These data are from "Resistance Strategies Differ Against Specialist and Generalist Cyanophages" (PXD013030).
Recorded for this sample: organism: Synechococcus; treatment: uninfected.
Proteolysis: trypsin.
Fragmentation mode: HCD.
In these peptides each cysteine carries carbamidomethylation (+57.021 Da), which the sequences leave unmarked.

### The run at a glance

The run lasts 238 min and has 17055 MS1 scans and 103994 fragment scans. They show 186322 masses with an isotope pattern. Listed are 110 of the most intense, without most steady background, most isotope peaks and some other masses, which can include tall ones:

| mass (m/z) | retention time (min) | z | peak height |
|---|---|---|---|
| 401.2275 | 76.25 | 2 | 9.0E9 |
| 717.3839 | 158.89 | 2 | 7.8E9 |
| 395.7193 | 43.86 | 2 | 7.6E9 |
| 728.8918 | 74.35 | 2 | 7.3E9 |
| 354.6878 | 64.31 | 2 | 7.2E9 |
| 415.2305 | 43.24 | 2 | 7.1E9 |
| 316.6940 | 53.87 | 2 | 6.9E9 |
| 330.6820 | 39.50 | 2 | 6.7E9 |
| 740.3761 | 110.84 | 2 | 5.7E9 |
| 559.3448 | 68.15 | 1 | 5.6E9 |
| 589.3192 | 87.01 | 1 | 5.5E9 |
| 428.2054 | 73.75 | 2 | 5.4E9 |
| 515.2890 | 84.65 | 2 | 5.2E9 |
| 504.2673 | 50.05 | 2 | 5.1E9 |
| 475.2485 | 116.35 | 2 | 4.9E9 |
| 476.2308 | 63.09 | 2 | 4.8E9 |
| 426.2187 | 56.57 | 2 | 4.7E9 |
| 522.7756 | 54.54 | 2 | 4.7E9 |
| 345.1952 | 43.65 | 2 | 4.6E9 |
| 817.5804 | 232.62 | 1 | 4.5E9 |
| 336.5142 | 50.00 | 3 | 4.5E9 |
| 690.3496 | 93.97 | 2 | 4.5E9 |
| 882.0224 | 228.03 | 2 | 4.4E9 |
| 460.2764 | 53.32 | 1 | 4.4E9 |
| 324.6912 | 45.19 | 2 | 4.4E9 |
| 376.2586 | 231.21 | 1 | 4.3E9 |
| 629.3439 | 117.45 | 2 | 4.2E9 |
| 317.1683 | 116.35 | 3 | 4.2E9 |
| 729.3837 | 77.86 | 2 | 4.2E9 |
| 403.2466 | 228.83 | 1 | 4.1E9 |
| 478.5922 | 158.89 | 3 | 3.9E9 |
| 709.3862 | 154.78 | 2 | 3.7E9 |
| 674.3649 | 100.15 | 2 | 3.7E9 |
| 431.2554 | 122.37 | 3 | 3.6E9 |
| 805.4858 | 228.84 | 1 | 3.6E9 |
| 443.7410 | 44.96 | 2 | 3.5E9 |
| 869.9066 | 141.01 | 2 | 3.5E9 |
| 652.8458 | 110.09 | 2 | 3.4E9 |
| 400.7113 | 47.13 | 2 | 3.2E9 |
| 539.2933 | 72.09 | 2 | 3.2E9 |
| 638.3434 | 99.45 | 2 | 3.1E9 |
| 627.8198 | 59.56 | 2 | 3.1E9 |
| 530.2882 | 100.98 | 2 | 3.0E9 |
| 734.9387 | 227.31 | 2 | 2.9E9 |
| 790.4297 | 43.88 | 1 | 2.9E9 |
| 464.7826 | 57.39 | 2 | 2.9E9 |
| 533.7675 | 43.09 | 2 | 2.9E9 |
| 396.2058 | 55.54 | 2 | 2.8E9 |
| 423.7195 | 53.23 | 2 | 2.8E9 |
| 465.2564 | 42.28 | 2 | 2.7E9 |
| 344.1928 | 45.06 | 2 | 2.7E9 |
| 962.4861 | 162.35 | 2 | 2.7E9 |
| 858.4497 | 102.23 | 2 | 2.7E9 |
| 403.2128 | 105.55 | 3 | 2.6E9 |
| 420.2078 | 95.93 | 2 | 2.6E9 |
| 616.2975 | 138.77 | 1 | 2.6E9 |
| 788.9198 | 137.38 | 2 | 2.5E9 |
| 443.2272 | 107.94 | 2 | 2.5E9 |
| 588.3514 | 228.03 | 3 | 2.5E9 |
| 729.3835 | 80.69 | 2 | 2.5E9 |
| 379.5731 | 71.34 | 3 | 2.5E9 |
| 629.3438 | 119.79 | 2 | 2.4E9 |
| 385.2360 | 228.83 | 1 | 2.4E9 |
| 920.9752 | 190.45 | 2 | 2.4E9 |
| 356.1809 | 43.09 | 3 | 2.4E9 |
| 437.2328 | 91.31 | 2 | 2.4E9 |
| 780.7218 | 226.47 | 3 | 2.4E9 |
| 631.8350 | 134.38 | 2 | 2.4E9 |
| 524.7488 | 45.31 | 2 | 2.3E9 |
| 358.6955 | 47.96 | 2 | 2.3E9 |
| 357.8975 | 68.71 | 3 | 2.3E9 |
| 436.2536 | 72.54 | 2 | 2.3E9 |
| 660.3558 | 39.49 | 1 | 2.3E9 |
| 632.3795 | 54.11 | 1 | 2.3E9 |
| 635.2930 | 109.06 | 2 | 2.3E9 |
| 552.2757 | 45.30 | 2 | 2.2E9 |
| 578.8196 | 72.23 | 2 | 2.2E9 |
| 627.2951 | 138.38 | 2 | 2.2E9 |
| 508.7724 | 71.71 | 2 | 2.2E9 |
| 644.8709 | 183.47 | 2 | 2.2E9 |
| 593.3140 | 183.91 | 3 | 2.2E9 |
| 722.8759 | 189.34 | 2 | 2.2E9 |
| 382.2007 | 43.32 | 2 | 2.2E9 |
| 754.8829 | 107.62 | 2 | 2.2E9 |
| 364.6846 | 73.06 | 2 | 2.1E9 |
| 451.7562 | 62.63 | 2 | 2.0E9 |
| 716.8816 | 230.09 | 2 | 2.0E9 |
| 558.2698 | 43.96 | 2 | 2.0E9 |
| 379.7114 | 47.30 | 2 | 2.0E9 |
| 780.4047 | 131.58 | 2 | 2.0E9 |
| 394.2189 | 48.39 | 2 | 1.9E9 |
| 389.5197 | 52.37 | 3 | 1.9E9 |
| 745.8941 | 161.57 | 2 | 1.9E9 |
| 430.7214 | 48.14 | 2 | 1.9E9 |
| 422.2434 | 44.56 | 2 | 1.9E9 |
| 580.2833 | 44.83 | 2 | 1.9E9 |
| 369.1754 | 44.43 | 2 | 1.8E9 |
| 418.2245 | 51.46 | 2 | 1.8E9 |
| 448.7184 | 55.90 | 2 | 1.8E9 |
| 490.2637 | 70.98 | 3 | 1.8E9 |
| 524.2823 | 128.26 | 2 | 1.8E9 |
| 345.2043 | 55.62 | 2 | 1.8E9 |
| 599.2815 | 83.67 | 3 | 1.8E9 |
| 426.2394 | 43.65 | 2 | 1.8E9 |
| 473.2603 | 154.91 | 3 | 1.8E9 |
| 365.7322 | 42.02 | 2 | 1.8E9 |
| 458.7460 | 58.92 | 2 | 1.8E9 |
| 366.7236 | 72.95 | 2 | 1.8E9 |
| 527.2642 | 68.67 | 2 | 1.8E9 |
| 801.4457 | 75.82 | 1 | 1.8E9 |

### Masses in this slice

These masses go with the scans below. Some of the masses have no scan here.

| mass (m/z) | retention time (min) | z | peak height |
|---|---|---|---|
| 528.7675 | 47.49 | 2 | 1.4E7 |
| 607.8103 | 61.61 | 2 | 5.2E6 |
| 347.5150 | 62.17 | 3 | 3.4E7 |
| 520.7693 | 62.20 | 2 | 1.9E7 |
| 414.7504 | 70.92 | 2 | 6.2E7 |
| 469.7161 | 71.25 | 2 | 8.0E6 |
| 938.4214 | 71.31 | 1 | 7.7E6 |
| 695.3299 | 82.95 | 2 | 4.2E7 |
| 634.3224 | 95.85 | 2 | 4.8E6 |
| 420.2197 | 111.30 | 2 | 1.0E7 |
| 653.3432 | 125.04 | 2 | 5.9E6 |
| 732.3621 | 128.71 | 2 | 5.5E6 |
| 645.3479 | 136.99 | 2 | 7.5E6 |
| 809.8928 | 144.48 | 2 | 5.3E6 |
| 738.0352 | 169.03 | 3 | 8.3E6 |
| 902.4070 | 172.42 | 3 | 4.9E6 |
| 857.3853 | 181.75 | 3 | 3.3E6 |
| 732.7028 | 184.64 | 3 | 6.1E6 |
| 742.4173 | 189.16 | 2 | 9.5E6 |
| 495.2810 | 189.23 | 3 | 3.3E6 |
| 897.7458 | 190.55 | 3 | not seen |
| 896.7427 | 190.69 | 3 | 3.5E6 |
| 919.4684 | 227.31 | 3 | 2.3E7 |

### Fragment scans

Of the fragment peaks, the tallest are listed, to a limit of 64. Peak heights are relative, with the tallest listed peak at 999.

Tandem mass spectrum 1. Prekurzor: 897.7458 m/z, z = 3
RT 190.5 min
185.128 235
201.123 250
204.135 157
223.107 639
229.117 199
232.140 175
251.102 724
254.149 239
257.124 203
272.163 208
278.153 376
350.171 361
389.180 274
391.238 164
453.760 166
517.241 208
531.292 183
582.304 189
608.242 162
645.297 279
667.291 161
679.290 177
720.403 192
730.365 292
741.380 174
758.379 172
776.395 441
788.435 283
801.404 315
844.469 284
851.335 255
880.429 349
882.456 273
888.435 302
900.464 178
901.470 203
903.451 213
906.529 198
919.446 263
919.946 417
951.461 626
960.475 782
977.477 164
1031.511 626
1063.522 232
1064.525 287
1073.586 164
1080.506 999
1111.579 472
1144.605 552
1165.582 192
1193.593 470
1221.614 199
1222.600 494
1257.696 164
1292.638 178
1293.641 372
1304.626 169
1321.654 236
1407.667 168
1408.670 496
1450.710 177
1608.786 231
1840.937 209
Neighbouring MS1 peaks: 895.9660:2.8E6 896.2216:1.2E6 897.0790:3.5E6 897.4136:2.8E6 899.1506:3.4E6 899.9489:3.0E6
Putative peptide: SYVEEAGDPYQQQIEACTDLIMK as its M+3 isotope (98%)
Fragment ions: [(223.107, "a2"), (251.102, "b2"), (278.153, "y2"), (350.171, "b3"), (389.180, "internal PYQ"), (391.238, "y3"), (517.241, "internal PYQQ"), (645.297, "internal PYQQQ"), (679.290, "b6"), (720.403, "y6"), (758.379, "internal PYQQQI"), (851.335, "b8"), (880.429, "y7"), (919.446, "y15²⁺"), (919.946, "y15²⁺+i"), (951.461, "y8"), (1080.506, "y9"), (1193.593, "y10"), (1304.626, "y11-NH3"), (1321.654, "y11")]

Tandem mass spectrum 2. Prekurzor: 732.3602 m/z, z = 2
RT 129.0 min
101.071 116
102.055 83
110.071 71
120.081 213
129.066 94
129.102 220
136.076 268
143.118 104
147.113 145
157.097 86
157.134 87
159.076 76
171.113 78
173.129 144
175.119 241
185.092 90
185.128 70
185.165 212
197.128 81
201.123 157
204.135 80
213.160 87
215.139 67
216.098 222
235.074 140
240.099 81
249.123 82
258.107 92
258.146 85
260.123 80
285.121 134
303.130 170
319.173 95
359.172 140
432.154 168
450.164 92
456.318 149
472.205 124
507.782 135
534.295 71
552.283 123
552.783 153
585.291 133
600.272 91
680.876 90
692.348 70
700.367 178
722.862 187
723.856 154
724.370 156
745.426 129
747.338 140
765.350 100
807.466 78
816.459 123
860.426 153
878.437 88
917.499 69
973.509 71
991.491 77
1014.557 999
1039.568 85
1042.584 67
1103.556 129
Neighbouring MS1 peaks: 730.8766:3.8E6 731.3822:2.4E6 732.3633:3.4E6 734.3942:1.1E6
Putative peptide: TNSM[Oxidation]PTAAELLGSR (99%)
Fragment ions: [(102.055, "imm E"), (175.119, "y1"), (216.098, "b2"), (258.146, "internal LGS"), (285.121, "b3-H2O"), (303.130, "b3"), (319.173, "y3"), (432.154, "b4-H2O"), (450.164, "b4"), (507.782, "y10²⁺"), (700.367, "parent-CH4SO²⁺"), (723.856, "parent-NH3²⁺"), (745.426, "y7"), (816.459, "y8"), (917.499, "y9"), (1014.557, "y10")]

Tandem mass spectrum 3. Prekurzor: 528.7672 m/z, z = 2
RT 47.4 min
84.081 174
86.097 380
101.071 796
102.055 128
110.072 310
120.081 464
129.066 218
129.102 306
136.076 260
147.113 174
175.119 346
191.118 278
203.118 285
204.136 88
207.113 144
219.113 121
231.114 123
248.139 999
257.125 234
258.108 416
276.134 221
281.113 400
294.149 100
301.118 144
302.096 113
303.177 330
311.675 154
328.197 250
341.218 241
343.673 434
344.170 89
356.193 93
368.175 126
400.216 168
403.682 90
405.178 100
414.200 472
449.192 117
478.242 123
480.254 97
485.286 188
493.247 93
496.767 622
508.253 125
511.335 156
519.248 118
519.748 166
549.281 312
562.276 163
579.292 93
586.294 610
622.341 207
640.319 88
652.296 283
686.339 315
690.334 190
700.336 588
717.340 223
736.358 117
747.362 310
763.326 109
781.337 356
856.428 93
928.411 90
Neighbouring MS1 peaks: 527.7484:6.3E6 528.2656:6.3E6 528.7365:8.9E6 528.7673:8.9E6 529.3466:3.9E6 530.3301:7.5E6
Putative peptide: AGEIHAVM[Oxidation]GR (99%)
Fragment ions: [(86.097, "imm L/I"), (101.071, "a2"), (102.055, "imm E"), (110.072, "imm H"), (129.066, "b2"), (175.119, "y1"), (258.108, "b3"), (311.675, "y6-CH4SO²⁺"), (343.673, "y6²⁺"), (400.216, "y7²⁺"), (478.242, "y4"), (480.254, "a5"), (485.286, "y5-CH4SO"), (493.247, "y9²⁺"), (496.767, "parent-CH4SO²⁺"), (508.253, "b5"), (549.281, "y5"), (579.292, "b6"), (622.341, "y6-CH4SO"), (686.339, "y6")]

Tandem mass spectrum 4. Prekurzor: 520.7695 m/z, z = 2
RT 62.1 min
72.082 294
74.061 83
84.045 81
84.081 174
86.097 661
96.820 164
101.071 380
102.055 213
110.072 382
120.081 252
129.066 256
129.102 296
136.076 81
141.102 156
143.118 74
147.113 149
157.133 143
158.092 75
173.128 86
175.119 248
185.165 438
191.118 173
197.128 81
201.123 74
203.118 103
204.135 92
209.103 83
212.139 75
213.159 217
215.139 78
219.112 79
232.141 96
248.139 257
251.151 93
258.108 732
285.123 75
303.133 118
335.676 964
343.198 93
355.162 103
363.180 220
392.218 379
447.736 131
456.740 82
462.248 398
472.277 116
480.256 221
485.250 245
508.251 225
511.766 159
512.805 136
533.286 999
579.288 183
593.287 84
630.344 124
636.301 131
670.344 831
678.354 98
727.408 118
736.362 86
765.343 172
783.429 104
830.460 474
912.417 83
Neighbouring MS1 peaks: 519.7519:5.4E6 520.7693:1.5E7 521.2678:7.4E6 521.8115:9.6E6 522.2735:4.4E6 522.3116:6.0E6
Compared with scan 3, the neutral mass is about 16.00 Da lighter. Recurring here: scan 3's b2, b3, b5, b6 and y1. Moved by the same mass, divided by the ion's charge: scan 3's y4 to 462.248, y5 to 533.286, y6 to 670.344, y6²⁺ to 335.676, y7²⁺ to 392.218.
Putative peptide: AGEIHAVMGR (99%)
Fragment ions: [(72.082, "imm V"), (84.045, "imm E-H2O"), (86.097, "imm L/I"), (101.071, "a2"), (102.055, "imm E"), (110.072, "imm H"), (129.066, "b2"), (158.092, "y1-NH3"), (175.119, "y1"), (209.103, "internal HA"), (232.141, "y2"), (251.151, "internal IH"), (258.108, "b3"), (335.676, "y6²⁺"), (363.180, "y3"), (392.218, "y7²⁺"), (447.736, "y8-H2O²⁺"), (456.740, "y8²⁺"), (462.248, "y4"), (480.256, "a5"), (485.250, "y9²⁺"), (508.251, "b5"), (511.766, "parent-H2O²⁺"), (533.286, "y5"), (579.288, "b6"), (670.344, "y6"), (678.354, "b7"), (783.429, "y7")]

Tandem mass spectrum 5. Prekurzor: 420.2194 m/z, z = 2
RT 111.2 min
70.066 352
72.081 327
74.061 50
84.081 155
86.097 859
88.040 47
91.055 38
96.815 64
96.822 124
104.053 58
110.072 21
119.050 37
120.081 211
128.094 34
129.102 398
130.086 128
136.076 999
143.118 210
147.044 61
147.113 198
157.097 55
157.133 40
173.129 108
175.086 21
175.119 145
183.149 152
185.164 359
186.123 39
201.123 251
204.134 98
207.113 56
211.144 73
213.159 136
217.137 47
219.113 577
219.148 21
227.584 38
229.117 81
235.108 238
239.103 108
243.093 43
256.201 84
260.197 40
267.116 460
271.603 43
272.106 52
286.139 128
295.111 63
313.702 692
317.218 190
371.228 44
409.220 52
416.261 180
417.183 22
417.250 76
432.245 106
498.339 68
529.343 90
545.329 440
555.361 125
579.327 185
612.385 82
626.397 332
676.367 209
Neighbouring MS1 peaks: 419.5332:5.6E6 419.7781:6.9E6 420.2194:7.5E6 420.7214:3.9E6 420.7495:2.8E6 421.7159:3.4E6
Putative peptide: YMLDGLK (99%)
Fragment ions: [(84.081, "imm K-NH3"), (86.097, "imm L/I"), (88.040, "imm D"), (104.053, "imm M"), (129.102, "y1-H2O"), (130.086, "y1-NH3"), (136.076, "imm Y"), (147.113, "y1"), (260.197, "y2"), (267.116, "a2"), (286.139, "internal LDG"), (295.111, "b2"), (317.218, "y3"), (417.183, "internal MLDG"), (432.245, "y4"), (545.329, "y5"), (676.367, "y6")]

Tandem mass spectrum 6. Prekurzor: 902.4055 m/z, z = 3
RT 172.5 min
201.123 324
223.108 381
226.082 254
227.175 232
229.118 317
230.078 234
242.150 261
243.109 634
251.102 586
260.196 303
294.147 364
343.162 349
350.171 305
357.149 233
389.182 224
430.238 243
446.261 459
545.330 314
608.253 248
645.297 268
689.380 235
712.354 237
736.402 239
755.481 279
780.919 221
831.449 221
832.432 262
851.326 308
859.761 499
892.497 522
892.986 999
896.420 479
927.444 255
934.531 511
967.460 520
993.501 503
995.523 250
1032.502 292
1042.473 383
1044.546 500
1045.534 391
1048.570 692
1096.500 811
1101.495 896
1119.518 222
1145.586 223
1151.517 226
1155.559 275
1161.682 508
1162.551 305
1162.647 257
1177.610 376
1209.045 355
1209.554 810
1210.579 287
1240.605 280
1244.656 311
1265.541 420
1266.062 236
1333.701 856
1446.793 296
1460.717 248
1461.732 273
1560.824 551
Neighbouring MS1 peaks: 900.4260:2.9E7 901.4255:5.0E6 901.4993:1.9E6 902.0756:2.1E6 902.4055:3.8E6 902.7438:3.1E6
Putative peptide: SYVEEAGDPYQQQIEACTDLIM[Oxidation]K as its M+1 isotope (75%); or SYVEEAGDPYQQ[Deamidated]QIEACTDLIM[Oxidation]K (5%); or another sequence or form (20%)
Fragment ions for the leading candidate: [(223.108, "a2"), (251.102, "b2"), (294.147, "y2"), (350.171, "b3"), (608.253, "b5"), (896.420, "y7"), (927.444, "y15²⁺"), (967.460, "y8"), (1032.502, "y9-CH4SO"), (1096.500, "y9"), (1145.586, "y10-CH4SO")]

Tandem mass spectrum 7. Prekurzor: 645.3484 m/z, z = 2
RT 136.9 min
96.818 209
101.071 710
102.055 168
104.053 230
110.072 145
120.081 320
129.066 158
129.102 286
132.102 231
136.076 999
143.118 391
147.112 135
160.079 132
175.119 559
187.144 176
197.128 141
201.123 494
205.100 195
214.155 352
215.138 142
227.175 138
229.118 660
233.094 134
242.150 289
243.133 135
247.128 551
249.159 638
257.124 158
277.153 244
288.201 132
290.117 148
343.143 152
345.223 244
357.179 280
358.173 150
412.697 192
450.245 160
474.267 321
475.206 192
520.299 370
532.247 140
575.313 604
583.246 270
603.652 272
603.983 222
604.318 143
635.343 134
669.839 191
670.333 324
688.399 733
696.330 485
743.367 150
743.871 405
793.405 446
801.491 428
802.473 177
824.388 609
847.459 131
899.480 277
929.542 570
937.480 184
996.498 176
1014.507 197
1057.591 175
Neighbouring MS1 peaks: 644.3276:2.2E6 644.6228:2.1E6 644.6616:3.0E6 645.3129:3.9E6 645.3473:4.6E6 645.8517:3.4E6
Putative peptide: MTQQLLTGLER (99%)
Fragment ions: [(101.071, "imm Q"), (102.055, "imm E"), (104.053, "imm M"), (175.119, "y1"), (205.100, "a2"), (233.094, "b2"), (343.143, "b3-H2O"), (358.173, "internal TQQ"), (474.267, "y4"), (520.299, "y9-H2O²⁺"), (575.313, "y5"), (688.399, "y6"), (801.491, "y7"), (929.542, "y8"), (1057.591, "y9")]

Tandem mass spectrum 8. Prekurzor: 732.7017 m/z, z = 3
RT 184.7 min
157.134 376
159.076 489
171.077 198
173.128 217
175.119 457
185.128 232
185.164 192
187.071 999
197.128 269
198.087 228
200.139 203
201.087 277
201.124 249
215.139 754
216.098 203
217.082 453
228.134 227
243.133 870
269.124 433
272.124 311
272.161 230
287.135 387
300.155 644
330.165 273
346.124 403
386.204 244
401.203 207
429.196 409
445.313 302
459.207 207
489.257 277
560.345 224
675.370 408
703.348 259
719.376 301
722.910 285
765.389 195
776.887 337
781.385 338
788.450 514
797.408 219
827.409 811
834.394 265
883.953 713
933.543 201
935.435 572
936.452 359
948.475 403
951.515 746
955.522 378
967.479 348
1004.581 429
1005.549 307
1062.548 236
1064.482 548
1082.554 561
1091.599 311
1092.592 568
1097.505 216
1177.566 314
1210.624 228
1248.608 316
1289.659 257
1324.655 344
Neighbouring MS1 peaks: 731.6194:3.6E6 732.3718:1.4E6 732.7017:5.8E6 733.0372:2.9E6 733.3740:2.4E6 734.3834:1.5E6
Putative peptide: GELEITDLNQMYLDDGKLK as its M+1 isotope (99%)
Fragment ions: [(159.076, "a2"), (187.071, "b2"), (272.161, "a3"), (300.155, "b3"), (330.165, "internal ITD"), (401.203, "a4"), (429.196, "b4"), (445.313, "y4"), (459.207, "internal EITD"), (560.345, "y5"), (675.370, "y6"), (719.376, "y12²⁺"), (776.887, "y13²⁺"), (788.450, "y7"), (827.409, "y14²⁺"), (883.953, "y15²⁺"), (948.475, "y16²⁺"), (951.515, "y8"), (967.479, "b9-H2O"), (1082.554, "y9"), (1210.624, "y10"), (1324.655, "y11")]

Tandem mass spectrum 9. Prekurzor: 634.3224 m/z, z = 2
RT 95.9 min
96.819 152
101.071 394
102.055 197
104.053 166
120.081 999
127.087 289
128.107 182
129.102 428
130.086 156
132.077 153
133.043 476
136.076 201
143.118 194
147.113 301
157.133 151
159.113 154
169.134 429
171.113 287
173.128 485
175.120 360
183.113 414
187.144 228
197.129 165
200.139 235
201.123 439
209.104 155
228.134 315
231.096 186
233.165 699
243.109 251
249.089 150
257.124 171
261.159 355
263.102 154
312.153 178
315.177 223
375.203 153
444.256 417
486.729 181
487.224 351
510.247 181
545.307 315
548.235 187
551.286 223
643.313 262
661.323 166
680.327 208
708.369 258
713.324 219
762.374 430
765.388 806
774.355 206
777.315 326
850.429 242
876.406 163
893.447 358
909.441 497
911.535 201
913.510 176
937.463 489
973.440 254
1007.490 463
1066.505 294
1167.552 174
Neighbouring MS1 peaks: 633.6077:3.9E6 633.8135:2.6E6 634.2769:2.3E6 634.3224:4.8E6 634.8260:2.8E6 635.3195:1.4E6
Putative peptide: FLNQGYTPTAR (99%)
Fragment ions: [(101.071, "imm Q"), (120.081, "imm F"), (136.076, "imm Y"), (175.120, "y1"), (233.165, "a2"), (261.159, "b2"), (375.203, "b3"), (444.256, "y4"), (545.307, "y5"), (708.369, "y6"), (765.388, "y7"), (893.447, "y8"), (1007.490, "y9")]

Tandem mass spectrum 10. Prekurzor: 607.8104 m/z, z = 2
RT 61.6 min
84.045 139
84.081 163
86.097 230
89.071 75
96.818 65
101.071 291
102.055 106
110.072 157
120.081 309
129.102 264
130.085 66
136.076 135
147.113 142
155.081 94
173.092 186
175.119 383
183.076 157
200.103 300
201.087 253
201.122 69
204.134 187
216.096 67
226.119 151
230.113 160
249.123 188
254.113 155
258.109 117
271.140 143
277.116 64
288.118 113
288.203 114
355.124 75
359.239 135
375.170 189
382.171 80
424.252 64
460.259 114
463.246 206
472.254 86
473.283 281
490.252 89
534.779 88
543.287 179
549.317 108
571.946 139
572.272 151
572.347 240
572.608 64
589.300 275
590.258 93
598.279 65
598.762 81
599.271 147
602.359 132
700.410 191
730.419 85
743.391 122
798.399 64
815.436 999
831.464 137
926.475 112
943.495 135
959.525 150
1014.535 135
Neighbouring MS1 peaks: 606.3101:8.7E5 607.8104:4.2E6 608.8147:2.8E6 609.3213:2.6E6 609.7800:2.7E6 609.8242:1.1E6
Putative peptide: EAAQN[Deamidated]QVNALR (95%)
Fragment ions: [(84.045, "imm E-H2O"), (86.097, "imm L/I"), (101.071, "imm Q"), (102.055, "a1"), (173.092, "a2"), (175.119, "y1"), (183.076, "b2-H2O"), (200.103, "internal AQ"), (201.087, "b2"), (254.113, "b3-H2O"), (271.140, "internal AAQ"), (288.203, "y2"), (359.239, "y3"), (382.171, "b4-H2O"), (472.254, "y8²⁺"), (473.283, "y4"), (534.779, "y10-NH3²⁺"), (543.287, "y10²⁺"), (572.347, "y5"), (700.410, "y6"), (815.436, "y7"), (926.475, "y8-NH3"), (943.495, "y8"), (1014.535, "y9")]

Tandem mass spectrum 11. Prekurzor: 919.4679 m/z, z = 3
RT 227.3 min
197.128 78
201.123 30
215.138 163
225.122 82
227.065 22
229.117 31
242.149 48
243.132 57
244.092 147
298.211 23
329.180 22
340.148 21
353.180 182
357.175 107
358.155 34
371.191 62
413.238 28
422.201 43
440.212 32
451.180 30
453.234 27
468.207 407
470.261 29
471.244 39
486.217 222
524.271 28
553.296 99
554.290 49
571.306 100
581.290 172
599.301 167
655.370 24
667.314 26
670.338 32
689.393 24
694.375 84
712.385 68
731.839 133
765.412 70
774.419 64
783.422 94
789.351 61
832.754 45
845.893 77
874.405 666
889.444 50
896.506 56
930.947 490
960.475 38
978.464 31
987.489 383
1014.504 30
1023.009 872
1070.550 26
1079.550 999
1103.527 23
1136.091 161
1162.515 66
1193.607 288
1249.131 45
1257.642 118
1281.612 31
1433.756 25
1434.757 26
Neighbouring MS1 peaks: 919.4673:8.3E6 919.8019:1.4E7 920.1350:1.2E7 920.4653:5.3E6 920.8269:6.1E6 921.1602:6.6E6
Putative peptide: ELQDIIAILGLDELSEDDRQTVDR (99%)
Fragment ions: [(201.123, "internal LS"), (215.138, "a2"), (225.122, "b2-H2O"), (229.117, "internal DI"), (242.149, "internal LQ"), (243.132, "b2"), (244.092, "internal QD"), (298.211, "internal IIA"), (329.180, "internal QTV"), (353.180, "b3-H2O"), (357.175, "internal LQD"), (371.191, "b3"), (413.238, "internal DIIA"), (468.207, "b4-H2O"), (470.261, "internal LQDI"), (471.244, "internal LDEL"), (486.217, "b4"), (571.306, "a5"), (581.290, "b5-H2O"), (599.301, "b5"), (667.314, "y11²⁺"), (694.375, "b6-H2O"), (712.385, "b6"), (731.839, "y12²⁺"), (765.412, "b7-H2O"), (774.419, "y6"), (783.422, "b7"), (789.351, "y13²⁺"), (845.893, "y14²⁺"), (874.405, "y15²⁺"), (889.444, "y7"), (896.506, "b8"), (930.947, "y16²⁺"), (987.489, "y17²⁺"), (1023.009, "y18²⁺"), (1070.550, "y19-H2O²⁺"), (1079.550, "y19²⁺"), (1136.091, "y20²⁺"), (1193.607, "y21²⁺"), (1249.131, "y22-NH3²⁺"), (1257.642, "y22²⁺")]

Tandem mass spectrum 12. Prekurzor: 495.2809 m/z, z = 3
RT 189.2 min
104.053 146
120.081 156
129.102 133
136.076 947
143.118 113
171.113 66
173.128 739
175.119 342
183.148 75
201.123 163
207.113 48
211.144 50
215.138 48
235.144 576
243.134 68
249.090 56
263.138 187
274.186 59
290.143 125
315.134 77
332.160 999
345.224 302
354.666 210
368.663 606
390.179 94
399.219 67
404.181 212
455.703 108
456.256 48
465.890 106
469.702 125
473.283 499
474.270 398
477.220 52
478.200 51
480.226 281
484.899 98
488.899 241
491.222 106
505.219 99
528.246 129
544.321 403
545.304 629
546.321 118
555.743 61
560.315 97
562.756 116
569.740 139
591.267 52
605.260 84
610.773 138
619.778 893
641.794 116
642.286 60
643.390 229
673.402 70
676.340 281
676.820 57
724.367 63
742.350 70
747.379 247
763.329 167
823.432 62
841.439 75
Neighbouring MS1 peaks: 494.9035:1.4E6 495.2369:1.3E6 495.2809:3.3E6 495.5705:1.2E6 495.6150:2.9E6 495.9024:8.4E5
Putative peptide: M[Oxidation]TPSIPVVVAGALGR (90%)
Fragment ions: [(104.053, "imm M"), (175.119, "y1"), (249.090, "b2"), (345.224, "y3"), (456.256, "y5-NH3"), (473.283, "y5"), (528.246, "b5-H2O"), (544.321, "y6"), (643.390, "y7"), (724.367, "b7-H2O"), (823.432, "b8-H2O")]

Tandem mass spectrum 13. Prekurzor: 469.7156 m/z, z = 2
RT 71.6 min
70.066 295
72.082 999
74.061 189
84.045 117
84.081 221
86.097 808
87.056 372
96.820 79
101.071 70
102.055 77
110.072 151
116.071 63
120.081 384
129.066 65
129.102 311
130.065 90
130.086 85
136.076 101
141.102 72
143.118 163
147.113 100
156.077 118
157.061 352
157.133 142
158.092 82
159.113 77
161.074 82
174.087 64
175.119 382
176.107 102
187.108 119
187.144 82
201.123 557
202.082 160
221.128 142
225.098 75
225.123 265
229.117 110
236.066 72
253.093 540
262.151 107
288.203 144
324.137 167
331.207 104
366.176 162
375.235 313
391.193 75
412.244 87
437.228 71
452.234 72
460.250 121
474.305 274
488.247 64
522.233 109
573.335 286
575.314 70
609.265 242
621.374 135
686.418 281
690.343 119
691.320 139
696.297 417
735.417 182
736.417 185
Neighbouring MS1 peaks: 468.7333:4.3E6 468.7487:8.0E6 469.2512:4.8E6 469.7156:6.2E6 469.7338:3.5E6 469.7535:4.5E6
Putative peptide: [Acetyl]-TVSSMESR (99%)
Fragment ions: [(72.082, "imm V"), (74.061, "imm T"), (84.045, "imm E-H2O"), (102.055, "imm E"), (116.071, "a1"), (158.092, "y1-NH3"), (175.119, "y1"), (225.123, "b2-H2O"), (262.151, "y2"), (391.193, "y3"), (522.233, "y4"), (609.265, "y5"), (696.297, "y6")]

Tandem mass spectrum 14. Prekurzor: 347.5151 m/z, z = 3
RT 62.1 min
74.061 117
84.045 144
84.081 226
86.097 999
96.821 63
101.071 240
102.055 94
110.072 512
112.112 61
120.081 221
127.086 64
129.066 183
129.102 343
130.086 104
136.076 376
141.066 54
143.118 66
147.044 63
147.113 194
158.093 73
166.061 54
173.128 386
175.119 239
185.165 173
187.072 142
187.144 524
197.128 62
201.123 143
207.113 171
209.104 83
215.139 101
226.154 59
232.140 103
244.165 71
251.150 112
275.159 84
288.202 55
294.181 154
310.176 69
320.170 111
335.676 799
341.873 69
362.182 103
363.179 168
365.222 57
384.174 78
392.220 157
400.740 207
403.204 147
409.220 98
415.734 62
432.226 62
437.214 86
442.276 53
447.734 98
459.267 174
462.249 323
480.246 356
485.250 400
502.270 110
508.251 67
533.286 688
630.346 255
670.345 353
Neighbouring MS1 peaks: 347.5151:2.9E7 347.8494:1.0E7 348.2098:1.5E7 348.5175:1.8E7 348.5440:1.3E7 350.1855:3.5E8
The same neutral mass as scan 4, in a different charge state and at about the same time. Shared peaks include scan 4's y2, y3, y4, y5, y6, y6²⁺, y7²⁺ and y9²⁺.
Putative peptide: AGEIHAVMGR (99%)
Fragment ions: [(84.045, "imm E-H2O"), (86.097, "imm L/I"), (101.071, "a2"), (102.055, "imm E"), (110.072, "imm H"), (129.066, "b2"), (158.093, "y1-NH3"), (175.119, "y1"), (187.072, "internal GE"), (209.104, "internal HA"), (232.140, "y2"), (251.150, "internal IH"), (335.676, "y6²⁺"), (363.179, "y3"), (392.220, "y7²⁺"), (437.214, "internal GEIH"), (447.734, "y8-H2O²⁺"), (462.249, "y4"), (485.250, "y9²⁺"), (508.251, "b5"), (533.286, "y5"), (670.345, "y6")]

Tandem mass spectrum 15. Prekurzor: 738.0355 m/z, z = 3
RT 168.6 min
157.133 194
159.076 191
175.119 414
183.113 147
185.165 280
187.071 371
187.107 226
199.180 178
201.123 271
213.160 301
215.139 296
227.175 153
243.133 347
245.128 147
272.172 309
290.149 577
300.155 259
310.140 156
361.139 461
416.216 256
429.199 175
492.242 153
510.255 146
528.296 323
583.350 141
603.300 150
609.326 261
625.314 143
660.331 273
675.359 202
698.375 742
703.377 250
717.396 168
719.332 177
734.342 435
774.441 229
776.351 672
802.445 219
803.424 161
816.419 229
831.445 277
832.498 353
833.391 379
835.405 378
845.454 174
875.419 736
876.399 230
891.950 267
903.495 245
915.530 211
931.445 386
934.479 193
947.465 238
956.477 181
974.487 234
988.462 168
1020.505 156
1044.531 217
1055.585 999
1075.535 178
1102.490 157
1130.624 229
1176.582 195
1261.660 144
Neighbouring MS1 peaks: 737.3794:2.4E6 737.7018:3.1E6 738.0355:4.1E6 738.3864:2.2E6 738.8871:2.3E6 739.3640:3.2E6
Putative peptide: GELEITDLNQM[Oxidation]YLDDGKLK as its M+1 isotope (70%); or another sequence or form (30%)
Fragment ions: [(159.076, "a2"), (187.071, "b2"), (300.155, "b3"), (429.199, "b4"), (625.314, "b6-H2O"), (675.359, "y6"), (835.405, "y14²⁺"), (891.950, "y15²⁺"), (934.479, "y8-NH3"), (947.465, "y16-H2O²⁺"), (956.477, "y16²⁺")]

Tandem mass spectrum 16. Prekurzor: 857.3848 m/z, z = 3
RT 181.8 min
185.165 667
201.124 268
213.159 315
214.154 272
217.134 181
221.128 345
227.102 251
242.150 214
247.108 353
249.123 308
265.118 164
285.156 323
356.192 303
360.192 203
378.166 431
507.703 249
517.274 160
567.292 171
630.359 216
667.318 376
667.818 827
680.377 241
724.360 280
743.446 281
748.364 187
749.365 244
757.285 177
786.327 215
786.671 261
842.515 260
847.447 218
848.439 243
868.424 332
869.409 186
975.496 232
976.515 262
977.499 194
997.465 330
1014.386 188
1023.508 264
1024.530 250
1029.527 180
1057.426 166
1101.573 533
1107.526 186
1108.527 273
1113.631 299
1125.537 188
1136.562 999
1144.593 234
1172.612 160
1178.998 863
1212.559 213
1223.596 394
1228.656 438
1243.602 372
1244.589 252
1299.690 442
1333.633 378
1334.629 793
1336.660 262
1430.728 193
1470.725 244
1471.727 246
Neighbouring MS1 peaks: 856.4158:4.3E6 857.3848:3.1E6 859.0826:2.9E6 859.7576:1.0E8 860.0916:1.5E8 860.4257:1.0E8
Putative peptide: IVPFDEMHGAEMSQETCEAFLK as its M+1 isotope (60%); or another sequence or form (40%)
Fragment ions: [(185.165, "a2"), (213.159, "b2"), (749.365, "y6-H2O"), (868.424, "y7"), (997.465, "y8"), (1178.998, "y20²⁺"), (1212.559, "y10")]

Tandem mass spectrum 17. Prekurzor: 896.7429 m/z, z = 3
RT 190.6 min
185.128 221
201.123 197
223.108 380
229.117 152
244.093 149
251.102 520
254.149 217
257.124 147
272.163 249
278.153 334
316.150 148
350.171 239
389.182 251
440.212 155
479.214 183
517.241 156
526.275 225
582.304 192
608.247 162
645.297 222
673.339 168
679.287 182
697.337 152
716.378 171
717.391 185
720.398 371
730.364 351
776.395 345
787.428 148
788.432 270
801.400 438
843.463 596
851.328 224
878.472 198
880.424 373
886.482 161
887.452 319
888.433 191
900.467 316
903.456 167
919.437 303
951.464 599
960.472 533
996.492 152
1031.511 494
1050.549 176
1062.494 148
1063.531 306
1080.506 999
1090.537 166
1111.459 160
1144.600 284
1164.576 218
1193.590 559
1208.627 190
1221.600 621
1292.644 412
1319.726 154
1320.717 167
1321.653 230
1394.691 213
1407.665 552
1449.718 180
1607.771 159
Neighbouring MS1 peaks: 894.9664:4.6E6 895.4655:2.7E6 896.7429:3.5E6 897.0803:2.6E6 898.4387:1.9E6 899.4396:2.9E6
Putative peptide: SYVEEAGDPYQQQIEACTDLIMK (99%)
Fragment ions: [(223.108, "a2"), (244.093, "internal AGD"), (251.102, "b2"), (278.153, "y2"), (350.171, "b3"), (389.182, "internal PYQ"), (479.214, "b4"), (517.241, "internal PYQQ"), (608.247, "b5"), (645.297, "internal PYQQQ"), (679.287, "b6"), (720.398, "y6"), (880.424, "y7"), (919.437, "y15²⁺"), (951.464, "y8"), (1062.494, "y9-H2O"), (1080.506, "y9"), (1111.459, "b10"), (1193.590, "y10"), (1321.653, "y11"), (1449.718, "y12")]

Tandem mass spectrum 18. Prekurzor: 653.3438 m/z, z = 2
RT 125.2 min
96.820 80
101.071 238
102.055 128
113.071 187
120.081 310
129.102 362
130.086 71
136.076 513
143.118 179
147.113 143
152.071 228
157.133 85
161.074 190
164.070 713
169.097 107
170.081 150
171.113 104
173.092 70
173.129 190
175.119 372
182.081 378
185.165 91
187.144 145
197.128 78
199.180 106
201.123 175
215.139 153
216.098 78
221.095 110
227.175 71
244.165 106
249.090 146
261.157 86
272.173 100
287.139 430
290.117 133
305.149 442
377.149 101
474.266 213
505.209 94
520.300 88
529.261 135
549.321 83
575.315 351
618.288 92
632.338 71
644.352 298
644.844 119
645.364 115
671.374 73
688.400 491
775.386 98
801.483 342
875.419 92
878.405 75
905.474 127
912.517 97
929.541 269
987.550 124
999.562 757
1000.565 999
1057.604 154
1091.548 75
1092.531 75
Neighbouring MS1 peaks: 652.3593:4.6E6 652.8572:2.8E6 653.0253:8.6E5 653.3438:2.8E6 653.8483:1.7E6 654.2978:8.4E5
Relative to scan 7, this peptide measures about 15.99 Da heavier. The peaks in common include that scan's y1, y4, y5, y6, y7, y8 and y9. Shifted by that mass: scan 7's b2 to 249.090.
Putative peptide: M[Oxidation]TQQLLTGLER (99%)
Fragment ions: [(101.071, "imm Q"), (102.055, "imm E"), (175.119, "y1"), (221.095, "a2"), (249.090, "b2"), (287.139, "y2-NH3"), (377.149, "b3"), (474.266, "y4"), (505.209, "b4"), (520.300, "y9-H2O²⁺"), (575.315, "y5"), (618.288, "b5"), (671.374, "y6-NH3"), (688.400, "y6"), (801.483, "y7"), (912.517, "y8-NH3"), (929.541, "y8"), (1057.604, "y9")]

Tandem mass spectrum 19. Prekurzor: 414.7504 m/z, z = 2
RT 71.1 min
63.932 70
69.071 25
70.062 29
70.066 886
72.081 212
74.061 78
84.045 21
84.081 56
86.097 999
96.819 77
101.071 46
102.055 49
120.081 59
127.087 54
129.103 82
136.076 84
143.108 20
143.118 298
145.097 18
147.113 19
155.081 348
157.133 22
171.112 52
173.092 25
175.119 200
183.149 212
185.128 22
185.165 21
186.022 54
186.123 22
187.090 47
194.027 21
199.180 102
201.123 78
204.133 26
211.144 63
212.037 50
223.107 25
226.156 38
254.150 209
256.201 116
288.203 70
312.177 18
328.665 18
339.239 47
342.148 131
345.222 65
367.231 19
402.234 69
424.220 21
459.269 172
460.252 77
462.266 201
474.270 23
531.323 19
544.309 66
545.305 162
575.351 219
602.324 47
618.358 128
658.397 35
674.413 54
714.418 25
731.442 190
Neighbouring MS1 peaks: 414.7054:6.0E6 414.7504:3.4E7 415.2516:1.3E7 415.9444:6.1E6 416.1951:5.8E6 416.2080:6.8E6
Putative peptide: PGVISVTR (95%)
Fragment ions: [(70.066, "imm P"), (72.081, "imm V"), (74.061, "imm T"), (86.097, "imm L/I"), (127.087, "a2"), (155.081, "b2"), (175.119, "y1"), (201.123, "internal IS"), (226.156, "a3"), (254.150, "b3"), (339.239, "a4"), (367.231, "b4"), (462.266, "y4"), (575.351, "y5"), (674.413, "y6"), (714.418, "y7-NH3"), (731.442, "y7")]

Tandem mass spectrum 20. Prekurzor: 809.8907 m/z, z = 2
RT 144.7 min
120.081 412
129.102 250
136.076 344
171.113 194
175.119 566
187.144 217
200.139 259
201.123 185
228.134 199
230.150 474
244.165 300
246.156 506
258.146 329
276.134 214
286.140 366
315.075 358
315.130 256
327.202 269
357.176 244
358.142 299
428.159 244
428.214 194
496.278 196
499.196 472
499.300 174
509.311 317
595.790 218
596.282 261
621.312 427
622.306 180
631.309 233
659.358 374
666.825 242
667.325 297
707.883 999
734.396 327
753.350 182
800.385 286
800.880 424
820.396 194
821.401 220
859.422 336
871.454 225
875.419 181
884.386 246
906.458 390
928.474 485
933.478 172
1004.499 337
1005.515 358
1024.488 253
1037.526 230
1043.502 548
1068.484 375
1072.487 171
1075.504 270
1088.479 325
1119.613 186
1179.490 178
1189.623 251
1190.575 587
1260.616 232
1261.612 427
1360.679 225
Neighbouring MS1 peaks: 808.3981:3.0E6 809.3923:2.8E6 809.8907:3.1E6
Putative peptide: unidentified

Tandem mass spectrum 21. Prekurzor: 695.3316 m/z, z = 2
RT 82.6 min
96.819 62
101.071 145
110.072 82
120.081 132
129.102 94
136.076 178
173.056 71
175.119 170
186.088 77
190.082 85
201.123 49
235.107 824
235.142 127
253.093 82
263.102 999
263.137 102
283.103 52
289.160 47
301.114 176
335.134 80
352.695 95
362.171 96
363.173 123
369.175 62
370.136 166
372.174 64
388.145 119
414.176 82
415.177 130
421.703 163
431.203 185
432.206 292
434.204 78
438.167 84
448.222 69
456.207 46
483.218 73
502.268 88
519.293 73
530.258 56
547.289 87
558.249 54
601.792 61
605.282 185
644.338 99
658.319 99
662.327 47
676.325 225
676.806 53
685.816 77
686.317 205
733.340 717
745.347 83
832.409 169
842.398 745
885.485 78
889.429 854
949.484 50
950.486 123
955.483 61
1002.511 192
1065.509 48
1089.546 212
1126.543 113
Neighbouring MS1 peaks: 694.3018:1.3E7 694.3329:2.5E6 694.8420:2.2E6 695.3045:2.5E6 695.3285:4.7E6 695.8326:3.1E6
Putative peptide: DGQSLGVGAGQMNR (99%)
Fragment ions: [(101.071, "imm Q"), (173.056, "b2"), (175.119, "y1"), (186.088, "internal GQ"), (201.123, "internal SL"), (283.103, "b3-H2O"), (289.160, "y2"), (301.114, "b3"), (370.136, "b4-H2O"), (388.145, "b4"), (483.218, "b5-H2O"), (530.258, "a6"), (558.249, "b6"), (605.282, "y5"), (676.325, "y6"), (733.340, "y7"), (832.409, "y8"), (842.398, "b10"), (889.429, "y9"), (1002.511, "y10"), (1089.546, "y11")]

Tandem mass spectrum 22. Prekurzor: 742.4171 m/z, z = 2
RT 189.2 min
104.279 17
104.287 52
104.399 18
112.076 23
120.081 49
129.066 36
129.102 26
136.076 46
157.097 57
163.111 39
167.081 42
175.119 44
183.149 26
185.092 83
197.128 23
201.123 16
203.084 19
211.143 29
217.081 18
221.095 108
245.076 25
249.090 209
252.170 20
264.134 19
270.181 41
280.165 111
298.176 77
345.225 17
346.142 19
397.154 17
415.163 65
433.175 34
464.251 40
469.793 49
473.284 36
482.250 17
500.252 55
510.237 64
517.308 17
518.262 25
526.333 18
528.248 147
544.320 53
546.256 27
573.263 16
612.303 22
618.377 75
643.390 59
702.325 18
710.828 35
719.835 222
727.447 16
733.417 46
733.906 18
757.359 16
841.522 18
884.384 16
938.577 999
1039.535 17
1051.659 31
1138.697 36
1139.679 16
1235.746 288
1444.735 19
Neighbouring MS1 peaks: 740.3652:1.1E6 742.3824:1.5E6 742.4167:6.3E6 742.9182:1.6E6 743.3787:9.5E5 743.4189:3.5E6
Same neutral mass as scan 12, in a different charge state and at about the same time. The peaks in common include scan 12's b2, y1, y3, y5, y6 and y7.
Putative peptide: M[Oxidation]TPSIPVVVAGALGR (99%)
Fragment ions: [(129.066, "internal AG"), (175.119, "y1"), (183.149, "internal IP-CO"), (185.092, "b2-CH4SO"), (197.128, "internal PV"), (201.123, "internal SI"), (211.143, "internal IP"), (221.095, "a2"), (249.090, "b2"), (270.181, "internal VVA"), (280.165, "internal PSI-H2O"), (298.176, "internal PSI"), (345.225, "y3"), (346.142, "b3"), (415.163, "b4-H2O"), (433.175, "b4"), (469.793, "y10²⁺"), (473.284, "y5"), (518.262, "a5"), (526.333, "y11²⁺"), (528.248, "b5-H2O"), (544.320, "y6"), (546.256, "b5"), (618.377, "y13²⁺"), (643.390, "y7"), (733.417, "parent-H2O²⁺"), (733.906, "parent-NH3²⁺"), (841.522, "y9"), (938.577, "y10"), (1051.659, "y11"), (1138.697, "y12"), (1235.746, "y13")]

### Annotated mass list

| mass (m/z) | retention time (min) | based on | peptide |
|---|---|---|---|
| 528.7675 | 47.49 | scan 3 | AGEIHAVM[Oxidation]GR |
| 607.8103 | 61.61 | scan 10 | EAAQN[Deamidated]QVNALR |
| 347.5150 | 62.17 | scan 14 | AGEIHAVMGR |
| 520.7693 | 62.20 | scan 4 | AGEIHAVMGR |
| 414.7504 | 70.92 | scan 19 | PGVISVTR |
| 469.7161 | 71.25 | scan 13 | [Acetyl]-TVSSMESR |
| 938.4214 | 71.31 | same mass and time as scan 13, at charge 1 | [Acetyl]-TVSSMESR |
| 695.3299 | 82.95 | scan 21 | DGQSLGVGAGQMNR |
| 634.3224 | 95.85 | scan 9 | FLNQGYTPTAR |
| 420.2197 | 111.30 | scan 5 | YMLDGLK |
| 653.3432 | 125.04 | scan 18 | M[Oxidation]TQQLLTGLER |
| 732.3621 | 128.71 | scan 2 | TNSM[Oxidation]PTAAELLGSR |
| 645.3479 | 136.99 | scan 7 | MTQQLLTGLER |
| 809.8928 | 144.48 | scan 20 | no label |
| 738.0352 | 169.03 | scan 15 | GELEITDLNQM[Oxidation]YLDDGKLK as its M+1 isotope (uncertain) |
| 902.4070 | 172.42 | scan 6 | SYVEEAGDPYQQQIEACTDLIM[Oxidation]K as its M+1 isotope (uncertain) |
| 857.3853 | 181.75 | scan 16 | IVPFDEMHGAEMSQETCEAFLK as its M+1 isotope (uncertain) |
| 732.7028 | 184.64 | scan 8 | GELEITDLNQMYLDDGKLK as its M+1 isotope |
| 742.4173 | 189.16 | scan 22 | M[Oxidation]TPSIPVVVAGALGR |
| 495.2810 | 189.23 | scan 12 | M[Oxidation]TPSIPVVVAGALGR |
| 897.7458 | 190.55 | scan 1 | SYVEEAGDPYQQQIEACTDLIMK as its M+3 isotope |
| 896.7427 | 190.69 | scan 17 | SYVEEAGDPYQQQIEACTDLIMK |
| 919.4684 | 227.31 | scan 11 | ELQDIIAILGLDELSEDDRQTVDR |